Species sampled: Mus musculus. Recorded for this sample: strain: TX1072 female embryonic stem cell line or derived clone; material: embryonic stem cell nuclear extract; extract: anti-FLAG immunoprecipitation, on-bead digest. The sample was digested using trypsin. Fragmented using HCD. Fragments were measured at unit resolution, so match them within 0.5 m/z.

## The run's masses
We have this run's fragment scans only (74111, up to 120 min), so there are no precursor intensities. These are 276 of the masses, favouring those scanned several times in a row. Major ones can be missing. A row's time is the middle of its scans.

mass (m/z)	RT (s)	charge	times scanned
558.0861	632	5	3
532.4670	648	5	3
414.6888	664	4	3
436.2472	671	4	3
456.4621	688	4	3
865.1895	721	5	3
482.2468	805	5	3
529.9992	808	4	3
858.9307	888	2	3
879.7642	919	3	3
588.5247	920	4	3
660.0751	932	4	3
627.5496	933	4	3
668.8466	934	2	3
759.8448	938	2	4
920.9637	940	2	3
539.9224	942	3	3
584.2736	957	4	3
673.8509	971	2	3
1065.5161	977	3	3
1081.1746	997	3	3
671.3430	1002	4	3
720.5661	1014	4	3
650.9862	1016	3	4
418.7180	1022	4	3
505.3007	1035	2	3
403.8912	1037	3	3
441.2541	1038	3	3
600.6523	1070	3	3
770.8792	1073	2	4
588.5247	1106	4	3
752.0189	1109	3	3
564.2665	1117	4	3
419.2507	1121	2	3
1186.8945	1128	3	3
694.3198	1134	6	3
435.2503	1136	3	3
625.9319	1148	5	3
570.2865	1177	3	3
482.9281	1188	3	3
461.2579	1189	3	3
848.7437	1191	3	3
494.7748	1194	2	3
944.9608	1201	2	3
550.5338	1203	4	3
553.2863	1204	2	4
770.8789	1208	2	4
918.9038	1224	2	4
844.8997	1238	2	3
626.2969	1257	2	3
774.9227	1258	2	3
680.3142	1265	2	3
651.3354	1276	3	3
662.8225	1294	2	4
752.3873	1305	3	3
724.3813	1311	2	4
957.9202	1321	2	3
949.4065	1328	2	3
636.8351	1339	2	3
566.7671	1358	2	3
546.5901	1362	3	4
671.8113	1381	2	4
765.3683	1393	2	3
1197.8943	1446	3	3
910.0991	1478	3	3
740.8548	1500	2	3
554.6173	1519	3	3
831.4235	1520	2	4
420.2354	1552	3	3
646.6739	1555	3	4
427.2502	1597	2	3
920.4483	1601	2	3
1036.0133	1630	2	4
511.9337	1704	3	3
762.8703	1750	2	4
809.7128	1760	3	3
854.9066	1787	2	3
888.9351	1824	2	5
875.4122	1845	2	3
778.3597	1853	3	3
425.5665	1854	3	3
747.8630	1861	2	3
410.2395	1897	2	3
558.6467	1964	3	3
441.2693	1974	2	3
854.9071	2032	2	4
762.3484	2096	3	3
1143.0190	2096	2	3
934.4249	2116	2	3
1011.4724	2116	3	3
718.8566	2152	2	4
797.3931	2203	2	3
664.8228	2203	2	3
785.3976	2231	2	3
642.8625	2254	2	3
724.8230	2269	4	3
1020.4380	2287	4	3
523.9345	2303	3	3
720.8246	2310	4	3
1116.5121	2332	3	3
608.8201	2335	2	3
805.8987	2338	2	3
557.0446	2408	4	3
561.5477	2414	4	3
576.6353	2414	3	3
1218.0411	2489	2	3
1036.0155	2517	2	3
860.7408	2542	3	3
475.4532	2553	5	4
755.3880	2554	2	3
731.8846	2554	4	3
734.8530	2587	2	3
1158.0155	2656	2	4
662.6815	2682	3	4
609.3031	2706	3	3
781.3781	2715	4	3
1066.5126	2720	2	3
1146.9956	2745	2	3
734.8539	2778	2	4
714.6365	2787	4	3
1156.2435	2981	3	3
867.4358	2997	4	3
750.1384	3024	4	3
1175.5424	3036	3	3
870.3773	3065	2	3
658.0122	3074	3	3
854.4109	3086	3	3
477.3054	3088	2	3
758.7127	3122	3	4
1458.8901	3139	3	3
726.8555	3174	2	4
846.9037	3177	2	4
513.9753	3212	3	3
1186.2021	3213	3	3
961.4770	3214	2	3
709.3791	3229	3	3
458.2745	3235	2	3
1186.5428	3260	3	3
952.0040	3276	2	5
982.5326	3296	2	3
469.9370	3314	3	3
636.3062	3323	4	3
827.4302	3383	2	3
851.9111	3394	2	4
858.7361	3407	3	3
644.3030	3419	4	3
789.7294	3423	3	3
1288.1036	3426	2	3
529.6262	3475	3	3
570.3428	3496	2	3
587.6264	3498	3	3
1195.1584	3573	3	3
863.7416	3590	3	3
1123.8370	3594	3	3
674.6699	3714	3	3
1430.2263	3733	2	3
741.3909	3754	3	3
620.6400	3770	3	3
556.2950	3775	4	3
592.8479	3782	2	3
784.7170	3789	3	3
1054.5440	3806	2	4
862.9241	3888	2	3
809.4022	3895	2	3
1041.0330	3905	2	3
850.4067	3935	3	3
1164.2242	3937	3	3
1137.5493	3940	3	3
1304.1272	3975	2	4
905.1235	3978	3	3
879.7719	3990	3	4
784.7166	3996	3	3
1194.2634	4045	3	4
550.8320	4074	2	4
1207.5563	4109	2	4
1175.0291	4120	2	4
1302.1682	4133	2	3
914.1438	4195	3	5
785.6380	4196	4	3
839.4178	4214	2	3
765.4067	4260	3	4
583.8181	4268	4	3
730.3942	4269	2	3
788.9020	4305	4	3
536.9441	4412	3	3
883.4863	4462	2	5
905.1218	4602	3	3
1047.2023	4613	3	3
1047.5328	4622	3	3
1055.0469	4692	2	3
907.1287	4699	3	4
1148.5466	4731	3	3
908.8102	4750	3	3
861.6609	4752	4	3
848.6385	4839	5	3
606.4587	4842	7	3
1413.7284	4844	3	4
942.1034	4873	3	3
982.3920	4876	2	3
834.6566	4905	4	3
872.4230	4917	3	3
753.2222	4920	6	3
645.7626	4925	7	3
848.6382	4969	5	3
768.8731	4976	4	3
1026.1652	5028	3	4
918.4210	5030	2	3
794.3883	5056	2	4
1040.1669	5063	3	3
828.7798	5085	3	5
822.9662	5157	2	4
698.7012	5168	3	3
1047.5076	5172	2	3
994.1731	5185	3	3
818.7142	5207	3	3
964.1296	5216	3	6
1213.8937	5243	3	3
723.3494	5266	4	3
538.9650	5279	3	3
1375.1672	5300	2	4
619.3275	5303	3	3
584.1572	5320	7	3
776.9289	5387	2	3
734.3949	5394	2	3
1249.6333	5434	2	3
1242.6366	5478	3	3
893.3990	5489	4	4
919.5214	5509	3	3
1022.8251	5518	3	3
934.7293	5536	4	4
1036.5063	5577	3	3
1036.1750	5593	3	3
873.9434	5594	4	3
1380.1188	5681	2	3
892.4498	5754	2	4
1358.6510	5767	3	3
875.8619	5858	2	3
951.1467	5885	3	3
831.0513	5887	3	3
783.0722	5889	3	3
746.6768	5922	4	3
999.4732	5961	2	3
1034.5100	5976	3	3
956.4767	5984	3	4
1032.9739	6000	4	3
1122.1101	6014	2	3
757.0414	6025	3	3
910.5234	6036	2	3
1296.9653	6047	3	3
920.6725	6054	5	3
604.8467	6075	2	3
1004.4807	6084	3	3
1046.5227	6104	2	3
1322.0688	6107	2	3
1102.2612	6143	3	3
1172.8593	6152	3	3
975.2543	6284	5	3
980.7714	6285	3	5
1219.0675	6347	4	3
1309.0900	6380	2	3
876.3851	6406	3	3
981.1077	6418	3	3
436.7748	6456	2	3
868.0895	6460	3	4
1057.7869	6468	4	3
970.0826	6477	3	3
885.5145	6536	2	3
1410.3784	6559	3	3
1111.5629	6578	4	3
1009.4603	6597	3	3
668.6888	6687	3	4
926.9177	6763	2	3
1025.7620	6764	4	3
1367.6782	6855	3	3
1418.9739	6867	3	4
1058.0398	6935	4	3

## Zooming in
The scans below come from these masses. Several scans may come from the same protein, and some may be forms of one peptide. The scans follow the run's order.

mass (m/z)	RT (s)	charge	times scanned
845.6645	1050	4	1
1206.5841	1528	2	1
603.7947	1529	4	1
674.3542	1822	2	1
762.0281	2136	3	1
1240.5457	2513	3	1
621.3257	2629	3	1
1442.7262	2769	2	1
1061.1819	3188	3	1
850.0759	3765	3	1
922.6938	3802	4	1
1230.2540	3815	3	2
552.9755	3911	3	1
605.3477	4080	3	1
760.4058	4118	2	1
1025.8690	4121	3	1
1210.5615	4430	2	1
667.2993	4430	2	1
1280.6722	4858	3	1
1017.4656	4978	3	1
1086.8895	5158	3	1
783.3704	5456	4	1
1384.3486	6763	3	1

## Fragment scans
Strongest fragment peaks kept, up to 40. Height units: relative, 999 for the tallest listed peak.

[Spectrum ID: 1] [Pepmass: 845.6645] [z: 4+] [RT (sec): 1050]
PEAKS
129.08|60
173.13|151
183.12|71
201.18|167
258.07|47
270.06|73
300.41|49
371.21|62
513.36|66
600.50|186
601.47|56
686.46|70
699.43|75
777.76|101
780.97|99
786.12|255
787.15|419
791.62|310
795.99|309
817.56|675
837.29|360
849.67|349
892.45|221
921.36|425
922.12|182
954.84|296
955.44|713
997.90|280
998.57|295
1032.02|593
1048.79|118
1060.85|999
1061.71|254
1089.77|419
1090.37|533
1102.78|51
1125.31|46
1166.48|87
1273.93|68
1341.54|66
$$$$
Peptide call: LSSTETSQSQSSHEEFRQEVTGSSAVSPIRK - high, 90%
Annotated peaks: y1-H2O at 129.08, a2 at 173.13, b2-H2O at 183.12, b2 at 201.18, b3-H2O at 270.06, b4-H2O at 371.21, y4 at 513.36, y5 at 600.50, y5 isotope at 601.47, y6 at 699.43, y21^3 at 777.76, y23^3 at 849.67, y24^3 at 892.45, b9 or y25^3 at 921.36, y26^3 at 954.84, y27^3 at 997.90, y29^3 at 1060.85, b19^2 at 1090.37, y11 at 1102.78, y21^2 at 1166.48, y23^2 at 1273.93, b25^2 at 1341.54

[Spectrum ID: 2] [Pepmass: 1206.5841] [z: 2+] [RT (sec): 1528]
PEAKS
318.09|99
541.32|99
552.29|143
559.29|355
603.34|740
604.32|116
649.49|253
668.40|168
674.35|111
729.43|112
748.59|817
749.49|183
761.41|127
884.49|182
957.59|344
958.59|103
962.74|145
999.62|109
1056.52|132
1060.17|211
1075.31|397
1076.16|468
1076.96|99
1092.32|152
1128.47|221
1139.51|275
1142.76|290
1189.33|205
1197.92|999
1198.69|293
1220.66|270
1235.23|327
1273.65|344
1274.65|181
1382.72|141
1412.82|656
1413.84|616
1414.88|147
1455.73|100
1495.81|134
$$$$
Peptide call: KTLTDGLLDGNHEQESAPSTNGK - high, 90%
Annotated peaks: y3 at 318.09, b5-H2O at 541.32, b5 at 559.29, y6 at 603.34, y6 isotope at 604.32, y7 at 674.35, b7 at 729.43, y8 at 761.41, b9 at 957.59, b9 isotope at 958.59, y21^2 at 1092.32, b11 at 1128.47, y22^2 at 1142.76, p-H2O^2 at 1197.92, y14 at 1455.73

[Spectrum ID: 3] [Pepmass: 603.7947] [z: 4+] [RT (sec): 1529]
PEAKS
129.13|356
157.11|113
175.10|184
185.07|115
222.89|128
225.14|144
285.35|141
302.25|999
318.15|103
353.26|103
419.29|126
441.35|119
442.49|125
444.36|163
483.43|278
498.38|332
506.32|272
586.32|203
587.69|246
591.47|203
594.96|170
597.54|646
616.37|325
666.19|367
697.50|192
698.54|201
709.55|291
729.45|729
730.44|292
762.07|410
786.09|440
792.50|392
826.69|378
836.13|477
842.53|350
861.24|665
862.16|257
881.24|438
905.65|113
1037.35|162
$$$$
Peptide call: KTLTDGLLDGNHEQESAPSTNGK - very high, 99%
Annotated peaks: y1-H2O at 129.13, b4^2 at 222.89, y6^2 at 302.25, y3 at 318.15, y4 at 419.29, b4 at 444.36, y5 at 506.32, y6-NH3 at 586.32, b6 at 616.37, b7 at 729.45, b7 isotope at 730.44, b14^2 at 762.07, y15^2 at 786.09, b15^2 at 826.69, b8 or y16^2 at 842.53, b17^2 at 905.65

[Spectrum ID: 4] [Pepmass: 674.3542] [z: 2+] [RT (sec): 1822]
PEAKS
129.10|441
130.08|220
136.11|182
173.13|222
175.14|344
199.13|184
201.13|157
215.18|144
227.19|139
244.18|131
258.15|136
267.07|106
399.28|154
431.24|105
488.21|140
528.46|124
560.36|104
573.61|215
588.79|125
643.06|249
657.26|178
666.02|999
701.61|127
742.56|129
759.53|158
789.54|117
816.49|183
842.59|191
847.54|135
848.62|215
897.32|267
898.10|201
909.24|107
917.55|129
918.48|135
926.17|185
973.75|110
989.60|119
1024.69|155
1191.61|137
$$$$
Peptide call: RLEEEFLANAR - very high, 99%
Annotated peaks: a1 at 129.10, y1 at 175.14, b3 at 399.28, y4 at 431.24, b4 at 528.46, b5 at 657.26, b7 at 917.55, y10 at 1191.61

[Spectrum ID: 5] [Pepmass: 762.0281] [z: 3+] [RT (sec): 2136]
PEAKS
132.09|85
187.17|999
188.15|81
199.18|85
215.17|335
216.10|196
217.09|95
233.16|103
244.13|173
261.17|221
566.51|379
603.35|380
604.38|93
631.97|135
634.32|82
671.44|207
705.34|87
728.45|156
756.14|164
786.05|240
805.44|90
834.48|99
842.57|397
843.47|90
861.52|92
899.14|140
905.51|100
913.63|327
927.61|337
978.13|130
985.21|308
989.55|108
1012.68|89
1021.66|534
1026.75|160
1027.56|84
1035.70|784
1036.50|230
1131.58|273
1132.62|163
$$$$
Peptide call: TLTDGLLDGNHEQESAPSTNGK - high, 90%
Annotated peaks: a2 at 187.17, b2 at 215.17, y6 at 603.35, y6 isotope at 604.38, y14^2 or y21^3 at 728.45, p-H2O^3 at 756.14, y15^2 at 786.05, y16^2 at 842.57, y17^2 at 899.14, y18^2 at 927.61, y19^2 at 985.21, y20^2 at 1035.70

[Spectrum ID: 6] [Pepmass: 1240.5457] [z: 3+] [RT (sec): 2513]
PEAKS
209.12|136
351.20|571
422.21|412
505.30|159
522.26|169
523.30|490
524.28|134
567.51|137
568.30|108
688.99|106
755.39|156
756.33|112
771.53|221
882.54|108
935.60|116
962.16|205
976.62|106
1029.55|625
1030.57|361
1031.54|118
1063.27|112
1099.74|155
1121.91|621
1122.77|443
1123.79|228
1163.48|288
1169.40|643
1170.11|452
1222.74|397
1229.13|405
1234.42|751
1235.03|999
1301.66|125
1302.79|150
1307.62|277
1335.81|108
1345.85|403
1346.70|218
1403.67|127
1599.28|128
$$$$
Peptide call: VNHATPSAAYAHSADRDWYSDNEMPPEALSQGCK via the M+1 peak - very low, 20% or VNHATPSAAYAHSADR[Deamidated]DWYSDNEMPPEALSQGCK - very low, 15% or VNHATPSAAYAHSADRDWYSDN[Deamidated]EMPPEALSQGCK - very low, 10%
Annotated peaks under the best match: b3 at 351.20, b4 at 422.21, b5-H2O at 505.30, y5 at 522.26, b5 at 523.30, b5 isotope at 524.28, b26^3 at 962.16, y10 at 1029.55, y10 isotope at 1030.57, y32-H2O^3 or y32-NH3^3 at 1163.48, y32^3 at 1169.40, p-H2O^3 at 1234.42, b13 at 1307.62, b24^2 at 1345.85, y13 at 1403.67

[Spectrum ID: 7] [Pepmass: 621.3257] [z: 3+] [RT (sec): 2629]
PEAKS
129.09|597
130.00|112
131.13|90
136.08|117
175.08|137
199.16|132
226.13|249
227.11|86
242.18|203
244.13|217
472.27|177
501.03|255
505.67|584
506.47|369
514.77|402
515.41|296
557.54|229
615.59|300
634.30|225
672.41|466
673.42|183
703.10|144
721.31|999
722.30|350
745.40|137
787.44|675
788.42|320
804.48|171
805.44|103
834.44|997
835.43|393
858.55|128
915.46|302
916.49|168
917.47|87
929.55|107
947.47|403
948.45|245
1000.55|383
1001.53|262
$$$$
Peptide call: RLSDTVDKLLSESNER - very high, 99%
Annotated peaks: a1 at 129.09, b2^2 at 136.08, y1 at 175.08, a2 at 242.18, b4 at 472.27, b9^2 at 514.77, p-H2O^3 at 615.59, y5 at 634.30, b6 at 672.41, b6 isotope at 673.42, y6 at 721.31, y6 isotope at 722.30, b7 at 787.44, b7 isotope at 788.42, y7 at 834.44, y7 isotope at 835.43, b8 at 915.46, b8 isotope at 916.49, y8-H2O at 929.55, y8 at 947.47, y8 isotope at 948.45

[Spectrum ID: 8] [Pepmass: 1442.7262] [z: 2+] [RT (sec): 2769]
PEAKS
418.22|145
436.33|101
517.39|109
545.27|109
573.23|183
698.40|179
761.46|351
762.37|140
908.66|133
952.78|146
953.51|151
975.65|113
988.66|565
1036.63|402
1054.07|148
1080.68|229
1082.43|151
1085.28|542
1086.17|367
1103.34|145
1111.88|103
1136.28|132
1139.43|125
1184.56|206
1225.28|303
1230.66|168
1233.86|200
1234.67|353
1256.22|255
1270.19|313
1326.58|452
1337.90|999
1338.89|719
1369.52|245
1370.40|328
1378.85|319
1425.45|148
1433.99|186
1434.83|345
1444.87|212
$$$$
Peptide call: GQLHHNTGEETRLEMDKFPFVALSK - high, 90%
Annotated peaks: y4 or b4-H2O at 418.22, b4 at 436.33, y5 at 517.39, a5 at 545.27, b5 at 573.23, y7 at 761.46, y7 isotope at 762.37, y8 at 908.66, y9 at 1036.63, b10 at 1103.34, b20^2 at 1184.56, y21^2 at 1225.28, p-H2O^2 at 1433.99

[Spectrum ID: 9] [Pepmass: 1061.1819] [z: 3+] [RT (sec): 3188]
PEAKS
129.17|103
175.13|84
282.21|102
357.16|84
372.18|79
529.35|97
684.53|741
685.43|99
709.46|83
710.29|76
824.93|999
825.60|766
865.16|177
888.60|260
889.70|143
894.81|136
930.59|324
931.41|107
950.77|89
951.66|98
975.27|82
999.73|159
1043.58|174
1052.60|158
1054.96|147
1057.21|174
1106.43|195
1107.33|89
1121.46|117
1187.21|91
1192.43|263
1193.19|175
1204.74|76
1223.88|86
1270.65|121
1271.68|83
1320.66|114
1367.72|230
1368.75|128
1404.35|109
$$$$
Peptide call: ADTSPTYVRAPSGETPPSPPLEEEGSPGLSR - high, 90%
Annotated peaks: y1 at 175.13, b4-H2O or y3-H2O at 357.16, y5 at 529.35, y13^2 at 684.53, y16^2 at 824.93, y27-H2O^3 at 930.59, y10-NH3 at 1043.58, b21-H2O^2 at 1052.60, y24^2 at 1223.88, y12 at 1270.65, y12 isotope at 1271.68, y13 at 1367.72, y13 isotope at 1368.75, b28^2 or y27^2 at 1404.35

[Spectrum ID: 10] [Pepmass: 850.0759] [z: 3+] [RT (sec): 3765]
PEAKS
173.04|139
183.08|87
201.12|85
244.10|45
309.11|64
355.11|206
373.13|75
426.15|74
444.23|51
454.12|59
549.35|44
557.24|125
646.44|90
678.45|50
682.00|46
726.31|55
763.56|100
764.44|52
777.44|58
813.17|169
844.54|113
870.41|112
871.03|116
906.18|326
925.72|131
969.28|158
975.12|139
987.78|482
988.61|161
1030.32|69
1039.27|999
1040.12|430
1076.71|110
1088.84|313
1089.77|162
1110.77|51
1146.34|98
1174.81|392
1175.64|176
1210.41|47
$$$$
Peptide call: EAGDVCYADVYRDGTGVVEFVRK - very high, 99%
Annotated peaks: a2 at 173.04, b2-H2O at 183.08, b2 at 201.12, b4-H2O at 355.11, b4 at 373.13, a5 at 444.23, b5-H2O at 454.12, y4 at 549.35, b6-H2O at 557.24, y5 at 678.45, y12^2 at 682.00, y19^3 at 726.31, y13^2 at 763.56, y6 at 777.44, y14^2 at 813.17, y15^2 at 870.41, y16^2 at 906.18, y17^2 at 987.78, y18^2 at 1039.27, y19^2 at 1088.84, y20^2 at 1146.34, y21^2 at 1174.81, y22^2 at 1210.41

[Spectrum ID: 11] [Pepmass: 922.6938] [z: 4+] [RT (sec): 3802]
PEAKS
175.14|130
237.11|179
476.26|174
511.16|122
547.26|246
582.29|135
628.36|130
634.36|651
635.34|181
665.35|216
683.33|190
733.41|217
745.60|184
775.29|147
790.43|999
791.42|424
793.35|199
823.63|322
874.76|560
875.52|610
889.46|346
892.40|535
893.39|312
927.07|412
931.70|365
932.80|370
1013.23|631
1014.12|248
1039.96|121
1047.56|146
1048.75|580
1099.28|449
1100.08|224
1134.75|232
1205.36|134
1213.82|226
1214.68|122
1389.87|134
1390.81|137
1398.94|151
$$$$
Peptide call: TYNTNAQVPDSAGTATAYLCGVKANEGTVGVSAATER - very high, 99%
Annotated peaks: y1 at 175.14, a2 at 237.11, y4 at 476.26, y5 at 547.26, y6 at 634.36, y6 isotope at 635.34, b6 at 665.35, y7 at 733.41, y15^2 at 745.60, b7-H2O at 775.29, y8 at 790.43, y8 isotope at 791.42, b7 at 793.35, y17^2 at 823.63, y18^2 at 874.76, y9 at 889.46, b8 at 892.40, b8 isotope at 893.39, y19^2 at 931.70, y29^3 at 932.80, y20^2 at 1013.23, y11 at 1047.56, y21^2 at 1048.75, y22^2 at 1099.28, y23^2 at 1134.75, y25^2 at 1213.82, y29-H2O^2 at 1389.87, y29^2 at 1398.94

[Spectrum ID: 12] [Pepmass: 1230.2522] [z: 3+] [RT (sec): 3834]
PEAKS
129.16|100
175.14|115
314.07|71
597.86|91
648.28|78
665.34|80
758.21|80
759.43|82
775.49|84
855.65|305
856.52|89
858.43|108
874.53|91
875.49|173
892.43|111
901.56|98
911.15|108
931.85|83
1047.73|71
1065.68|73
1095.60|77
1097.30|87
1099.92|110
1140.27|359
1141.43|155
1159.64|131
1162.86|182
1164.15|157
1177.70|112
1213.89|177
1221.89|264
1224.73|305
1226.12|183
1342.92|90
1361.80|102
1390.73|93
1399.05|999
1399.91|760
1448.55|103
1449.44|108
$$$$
Relative to scan 11, the neutral mass is about 0.99 Da heavier. Recurring here: that scan's b6, b8, y1, y11, y19^2, y25^2 and y29^2.
Peptide call: TYNTNAQVPDSAGTATAYLCGVKAN[Deamidated]EGTVGVSAATER - low, 50%
Annotated peaks: y1 at 175.14, b6-NH3 at 648.28, b6 at 665.34, b8-H2O at 874.53, y18^2 at 875.49, b8 at 892.43, y19^2 at 931.85, y11 at 1047.73, b22^2 or y22^2 at 1099.92, y12-NH3 at 1159.64, b23^2 at 1164.15, y25^2 at 1213.89, y29^2 at 1399.05, y30^2 at 1448.55

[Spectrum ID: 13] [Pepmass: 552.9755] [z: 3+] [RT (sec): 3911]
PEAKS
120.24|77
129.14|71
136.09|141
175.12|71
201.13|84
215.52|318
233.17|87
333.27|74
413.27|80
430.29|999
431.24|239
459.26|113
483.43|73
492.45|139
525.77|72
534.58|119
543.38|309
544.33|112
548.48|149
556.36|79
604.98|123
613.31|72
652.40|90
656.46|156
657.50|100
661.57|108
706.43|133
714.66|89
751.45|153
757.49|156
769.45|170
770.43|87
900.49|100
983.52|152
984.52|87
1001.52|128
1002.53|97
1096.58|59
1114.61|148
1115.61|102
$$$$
Peptide call: EVDRLGVMTLLPASR - very high, 99%
Annotated peaks: y1 at 175.12, a2 at 201.13, y4^2 at 215.52, y3 at 333.27, y4-NH3 at 413.27, y4 at 430.29, y4 isotope at 431.24, b9-H2O^2 at 492.45, y5 at 543.38, y5 isotope at 544.33, b5 at 613.31, b6-H2O at 652.40, y6 at 656.46, b7-H2O at 751.45, y7 at 757.49, b7 at 769.45, b7 isotope at 770.43, b8 at 900.49, b9-H2O at 983.52, b9-H2O isotope at 984.52, b9 at 1001.52, b9 isotope at 1002.53, b10-H2O at 1096.58, b10 at 1114.61, b10 isotope at 1115.61

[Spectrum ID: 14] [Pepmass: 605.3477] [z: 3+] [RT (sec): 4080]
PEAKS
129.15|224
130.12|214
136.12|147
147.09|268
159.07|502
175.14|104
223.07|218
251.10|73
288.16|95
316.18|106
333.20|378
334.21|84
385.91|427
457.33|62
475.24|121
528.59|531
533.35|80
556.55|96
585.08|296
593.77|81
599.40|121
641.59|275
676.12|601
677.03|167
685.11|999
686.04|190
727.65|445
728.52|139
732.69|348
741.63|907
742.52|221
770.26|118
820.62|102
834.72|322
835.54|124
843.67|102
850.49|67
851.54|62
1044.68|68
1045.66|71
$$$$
Peptide call: ARGTRLDGLDLISIWK - very high, 99%
Annotated peaks: y1-H2O at 129.15, y1 at 147.09, Imm-W at 159.07, y2-NH3 at 316.18, y2 at 333.20, b7^2 or b4 at 385.91, b10^2 at 528.59, y4 at 533.35, b11^2 at 585.08, p-H2O^3 at 599.40, b12^2 at 641.59, b13^2 at 685.11, b14^2 at 741.63, b7 at 770.26, b15^2 at 834.72, y9 at 1044.68

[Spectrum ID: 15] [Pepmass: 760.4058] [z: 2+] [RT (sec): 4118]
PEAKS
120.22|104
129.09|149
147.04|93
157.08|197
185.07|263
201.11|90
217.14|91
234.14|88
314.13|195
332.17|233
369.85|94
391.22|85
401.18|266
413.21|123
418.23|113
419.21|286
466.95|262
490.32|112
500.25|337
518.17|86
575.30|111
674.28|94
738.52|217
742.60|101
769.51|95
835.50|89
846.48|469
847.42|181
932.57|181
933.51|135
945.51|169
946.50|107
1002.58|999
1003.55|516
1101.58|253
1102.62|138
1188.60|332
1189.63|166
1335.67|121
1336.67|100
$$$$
Peptide call: SPFSVGVSPSLDLSK - very high, 99%
Annotated peaks: Imm-F at 120.22, y1-H2O at 129.09, y1 at 147.04, a2 at 157.08, b2 at 185.07, y2-NH3 at 217.14, y2 at 234.14, b3-H2O at 314.13, b3 at 332.17, a4 at 391.22, b4-H2O at 401.18, b4 at 419.21, a5 at 490.32, b5-H2O at 500.25, b5 at 518.17, b6 or y5 at 575.30, b7 at 674.28, y8 at 846.48, y8 isotope at 847.42, y9 or b10 at 945.51, y10 at 1002.58, y10 isotope at 1003.55, y11 at 1101.58, y11 isotope at 1102.62, y12 at 1188.60, y12 isotope at 1189.63, y13 at 1335.67, y13 isotope at 1336.67

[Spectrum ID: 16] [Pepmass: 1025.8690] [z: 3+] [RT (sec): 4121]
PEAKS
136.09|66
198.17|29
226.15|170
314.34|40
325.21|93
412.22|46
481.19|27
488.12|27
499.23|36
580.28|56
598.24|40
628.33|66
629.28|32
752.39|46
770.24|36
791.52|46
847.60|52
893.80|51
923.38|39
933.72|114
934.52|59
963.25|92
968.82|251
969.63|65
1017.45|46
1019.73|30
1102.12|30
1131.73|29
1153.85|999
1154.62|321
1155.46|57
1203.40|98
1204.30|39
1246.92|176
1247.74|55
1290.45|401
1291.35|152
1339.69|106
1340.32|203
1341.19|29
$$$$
Peptide call: ATPQVSSVPAAEEDVTEIATVPGVPTRTPR - low, 60%
Annotated peaks: b8-H2O at 752.39, b8 at 770.24, y26^3 at 893.80, y28^3 at 968.82, y22^2 at 1153.85, y23^2 at 1203.40, y24^2 at 1246.92, y25^2 at 1290.45, y26^2 at 1339.69

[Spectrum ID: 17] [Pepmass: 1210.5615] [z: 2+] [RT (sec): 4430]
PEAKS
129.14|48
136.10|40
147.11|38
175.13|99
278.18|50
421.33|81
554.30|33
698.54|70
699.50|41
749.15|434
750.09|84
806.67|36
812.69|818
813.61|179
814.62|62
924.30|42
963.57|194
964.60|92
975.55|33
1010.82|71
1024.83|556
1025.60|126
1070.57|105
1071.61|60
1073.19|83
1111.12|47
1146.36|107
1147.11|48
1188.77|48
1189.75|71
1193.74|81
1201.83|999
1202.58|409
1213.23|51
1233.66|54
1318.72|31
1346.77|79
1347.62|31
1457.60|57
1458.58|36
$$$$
Compared with scan 10, the neutral mass is about 128.10 Da lighter. Shifted by that mass, divided by the ion's charge: scan 10's y4 to 421.33 (y3 here), y14^2 to 749.15 (y13^2 here), y15^2 to 806.67 (y14^2 here), y19^2 to 1024.83 (y18^2 here), y22^2 to 1146.36 (y21^2 here).
Peptide call: EAGDVCYADVYRDGTGVVEFVR - high, 90%
Annotated peaks: Imm-Y at 136.10, y1 at 175.13, y3 at 421.33, y13^2 at 749.15, y14^2 at 806.67, b9 at 924.30, y9 at 963.57, y9 isotope at 964.60, y18^2 at 1024.83, y19-H2O^2 at 1073.19, y21^2 at 1146.36, p-H2O^2 at 1201.83, b13 at 1457.60, b13 isotope at 1458.58

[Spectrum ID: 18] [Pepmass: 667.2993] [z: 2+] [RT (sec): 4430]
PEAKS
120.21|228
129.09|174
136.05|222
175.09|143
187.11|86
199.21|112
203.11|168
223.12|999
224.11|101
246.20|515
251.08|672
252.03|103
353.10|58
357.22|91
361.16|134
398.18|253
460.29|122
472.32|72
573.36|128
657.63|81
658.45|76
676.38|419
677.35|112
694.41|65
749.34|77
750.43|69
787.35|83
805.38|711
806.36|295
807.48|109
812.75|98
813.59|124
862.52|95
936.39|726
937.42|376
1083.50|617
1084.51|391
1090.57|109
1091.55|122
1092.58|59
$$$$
Peptide call: SYFMECLVDAR - very high, 99%
Annotated peaks: Imm-F at 120.21, Imm-Y at 136.05, y1 at 175.09, a2 at 223.12, y2 at 246.20, b2 at 251.08, y3 at 361.16, b3 at 398.18, y4 at 460.29, y5 at 573.36, y6 at 676.38, y6 isotope at 677.35, y7-H2O at 787.35, y7 at 805.38, y7 isotope at 806.36, y8 at 936.39, y8 isotope at 937.42, y9 at 1083.50, y9 isotope at 1084.51

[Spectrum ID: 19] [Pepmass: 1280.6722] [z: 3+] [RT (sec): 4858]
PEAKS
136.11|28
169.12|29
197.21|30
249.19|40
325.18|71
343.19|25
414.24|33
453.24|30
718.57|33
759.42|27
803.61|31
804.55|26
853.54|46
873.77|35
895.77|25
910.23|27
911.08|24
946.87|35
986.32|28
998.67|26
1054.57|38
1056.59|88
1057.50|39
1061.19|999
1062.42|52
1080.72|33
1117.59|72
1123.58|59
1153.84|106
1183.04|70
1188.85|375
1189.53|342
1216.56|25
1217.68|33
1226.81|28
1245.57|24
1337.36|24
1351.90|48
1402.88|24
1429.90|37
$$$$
Peptide call: not identified

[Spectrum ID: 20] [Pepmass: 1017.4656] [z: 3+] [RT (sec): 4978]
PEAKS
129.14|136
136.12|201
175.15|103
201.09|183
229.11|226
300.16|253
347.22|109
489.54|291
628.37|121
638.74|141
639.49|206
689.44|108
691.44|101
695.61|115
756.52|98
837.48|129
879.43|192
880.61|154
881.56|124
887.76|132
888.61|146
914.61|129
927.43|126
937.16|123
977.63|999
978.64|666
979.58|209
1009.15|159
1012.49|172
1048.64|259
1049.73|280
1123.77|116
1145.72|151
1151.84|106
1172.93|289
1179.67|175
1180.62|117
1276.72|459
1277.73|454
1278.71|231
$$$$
Peptide call: M[Oxidation]DCQECPEGYRVT[Dehydrated]YTPMAPGSYLISIK - very low, 10% or M[Oxidation]D[Dehydrated]CQECPEGYRVTYTPMAPGSYLISIK - very low, 10% or M[Oxidation]DCQE[Dehydrated]CPEGYRVTYTPMAPGSYLISIK - very low, 10%
The doubt is over which residue is modified.
Annotated peaks under the best match: y1-H2O at 129.14, Imm-Y at 136.12, y3 at 347.22, y9^2 at 489.54, y13^2 at 689.44, b14^2 at 837.48, b15^2 at 887.76, b16-H2O^2 at 927.43, y9 at 977.63, y9 isotope at 978.64, y10 at 1048.64, y11 at 1179.67, y11 isotope at 1180.62, y12 at 1276.72, y12 isotope at 1277.73

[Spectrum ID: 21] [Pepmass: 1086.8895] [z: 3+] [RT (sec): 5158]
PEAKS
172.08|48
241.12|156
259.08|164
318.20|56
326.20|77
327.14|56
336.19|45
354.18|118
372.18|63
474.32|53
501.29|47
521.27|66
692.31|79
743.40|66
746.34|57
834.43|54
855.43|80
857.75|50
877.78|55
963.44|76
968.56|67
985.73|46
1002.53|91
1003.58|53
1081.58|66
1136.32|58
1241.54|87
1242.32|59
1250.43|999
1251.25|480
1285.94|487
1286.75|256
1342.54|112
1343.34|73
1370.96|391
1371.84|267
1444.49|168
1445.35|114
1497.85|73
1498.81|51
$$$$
Peptide call: GNSIFGLAPMVSDTDKKPFTAILYGNGPGYK - very high, 99%
Annotated peaks: b2 at 172.08, b3-H2O at 241.12, b3 at 259.08, y6^2 at 318.20, b4-H2O at 354.18, b4 at 372.18, b5-H2O at 501.29, y5 at 521.27, y7 at 692.31, b8-NH3 at 743.40, y8 at 855.43, y24^3 at 857.75, y16^2 at 877.78, y27^3 at 963.44, y9 at 968.56, y18^2 at 985.73, y10 at 1081.58, y21^2 at 1136.32, y23-NH3^2 or y23-H2O^2 at 1241.54, y23^2 at 1250.43, y24^2 at 1285.94, y25^2 at 1342.54, y26^2 at 1370.96, y27^2 at 1444.49, y14 at 1497.85, y14 isotope at 1498.81

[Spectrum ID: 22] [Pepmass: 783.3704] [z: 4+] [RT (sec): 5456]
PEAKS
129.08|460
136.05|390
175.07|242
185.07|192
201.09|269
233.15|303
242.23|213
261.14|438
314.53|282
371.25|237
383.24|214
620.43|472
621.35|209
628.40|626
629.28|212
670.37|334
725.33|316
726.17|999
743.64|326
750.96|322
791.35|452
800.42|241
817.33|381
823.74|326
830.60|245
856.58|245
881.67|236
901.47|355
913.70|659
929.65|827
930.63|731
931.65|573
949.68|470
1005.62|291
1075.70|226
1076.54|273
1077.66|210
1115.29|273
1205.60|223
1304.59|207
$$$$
Peptide call: ALGALVDSCAPGLCPDWDSWDASKPVNNAR via the M+2 peak - high, 90%
Annotated peaks: y1 at 175.07, b2 at 185.07, b3 at 242.23, y6 at 670.37, y20^3 at 743.64, b9 or y23^3 at 830.60, b10 at 901.47, y16^2 at 929.65

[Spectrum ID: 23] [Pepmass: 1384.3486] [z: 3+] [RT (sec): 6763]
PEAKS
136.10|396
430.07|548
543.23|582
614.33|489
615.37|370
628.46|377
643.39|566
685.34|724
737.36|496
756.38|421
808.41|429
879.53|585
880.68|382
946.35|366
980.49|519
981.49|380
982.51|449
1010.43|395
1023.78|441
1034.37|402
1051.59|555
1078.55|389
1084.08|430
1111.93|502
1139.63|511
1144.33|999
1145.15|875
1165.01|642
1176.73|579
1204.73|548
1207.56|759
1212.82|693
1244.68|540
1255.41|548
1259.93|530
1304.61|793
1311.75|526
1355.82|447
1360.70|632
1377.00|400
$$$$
Peptide call: no peptide assigned

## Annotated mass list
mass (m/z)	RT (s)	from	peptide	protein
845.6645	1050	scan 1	LSSTETSQSQSSHEEFRQEVTGSSAVSPIRK	Cnksr2
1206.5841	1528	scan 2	KTLTDGLLDGNHEQESAPSTNGK	Ppfia1
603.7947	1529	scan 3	KTLTDGLLDGNHEQESAPSTNGK	Ppfia1
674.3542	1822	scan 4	RLEEEFLANAR	Gas2l1
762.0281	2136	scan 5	TLTDGLLDGNHEQESAPSTNGK	Ppfia1
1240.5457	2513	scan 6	VNHATPSAAYAHSADRDWYSDNEMPPEALSQGCK via the M+1 peak (only a guess)	Alpl, if the peptide is right
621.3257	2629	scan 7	RLSDTVDKLLSESNER	Ppfia1
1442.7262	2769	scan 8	GQLHHNTGEETRLEMDKFPFVALSK	Alpl
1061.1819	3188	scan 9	ADTSPTYVRAPSGETPPSPPLEEEGSPGLSR	Znf219
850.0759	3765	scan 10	EAGDVCYADVYRDGTGVVEFVRK	Srsf1
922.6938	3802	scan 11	TYNTNAQVPDSAGTATAYLCGVKANEGTVGVSAATER	Alpl
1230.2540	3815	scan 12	TYNTNAQVPDSAGTATAYLCGVKAN[Deamidated]EGTVGVSAATER (uncertain)	Alpl, if the peptide is right
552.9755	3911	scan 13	EVDRLGVMTLLPASR	a variant or close relative of Ppfia1
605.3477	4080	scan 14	ARGTRLDGLDLISIWK	Alpl
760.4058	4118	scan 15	SPFSVGVSPSLDLSK	Flna
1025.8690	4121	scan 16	ATPQVSSVPAAEEDVTEIATVPGVPTRTPR (uncertain)	Gas2l1, if the peptide is right
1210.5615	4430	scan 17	EAGDVCYADVYRDGTGVVEFVR	Srsf1
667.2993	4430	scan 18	SYFMECLVDAR	Ppfia1
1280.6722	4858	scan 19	unknown	-
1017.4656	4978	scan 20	M[Oxidation]DCQECPEGYRVT[Dehydrated]YTPMAPGSYLISIK (only a guess)	Flna, if the peptide is right
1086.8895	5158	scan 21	GNSIFGLAPMVSDTDKKPFTAILYGNGPGYK	Alpl
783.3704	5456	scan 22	ALGALVDSCAPGLCPDWDSWDASKPVNNAR via the M+2 peak	Flna
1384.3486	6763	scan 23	unknown	-

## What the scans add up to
- Scans 2, 3, 5, 7, 13 and 18: 5 peptides of Liprin-alpha 1 (Ppfia1, B8QI33) or of its close relatives.
- Scans 8, 11, 14 and 21: 4 peptides of Alkaline phosphatase, tissue-nonspecific isozyme (Alpl, P09242). These scans cover residues 75-136, 242-257 and 392-422 of its 524 residues. Scans 6 and 12 may belong here too.
- Scans 10 and 17: 2 peptides of Serine/arginine-rich splicing factor 1 (Srsf1, Q6PDM2). These scans cover residues 143-165 of its 248 residues.
- Scans 15 and 22: 2 peptides of Filamin-A (Flna, Q8BTM8). These scans cover residues 197-226 and 959-973 of its 2647 residues. Scan 20 may belong here too.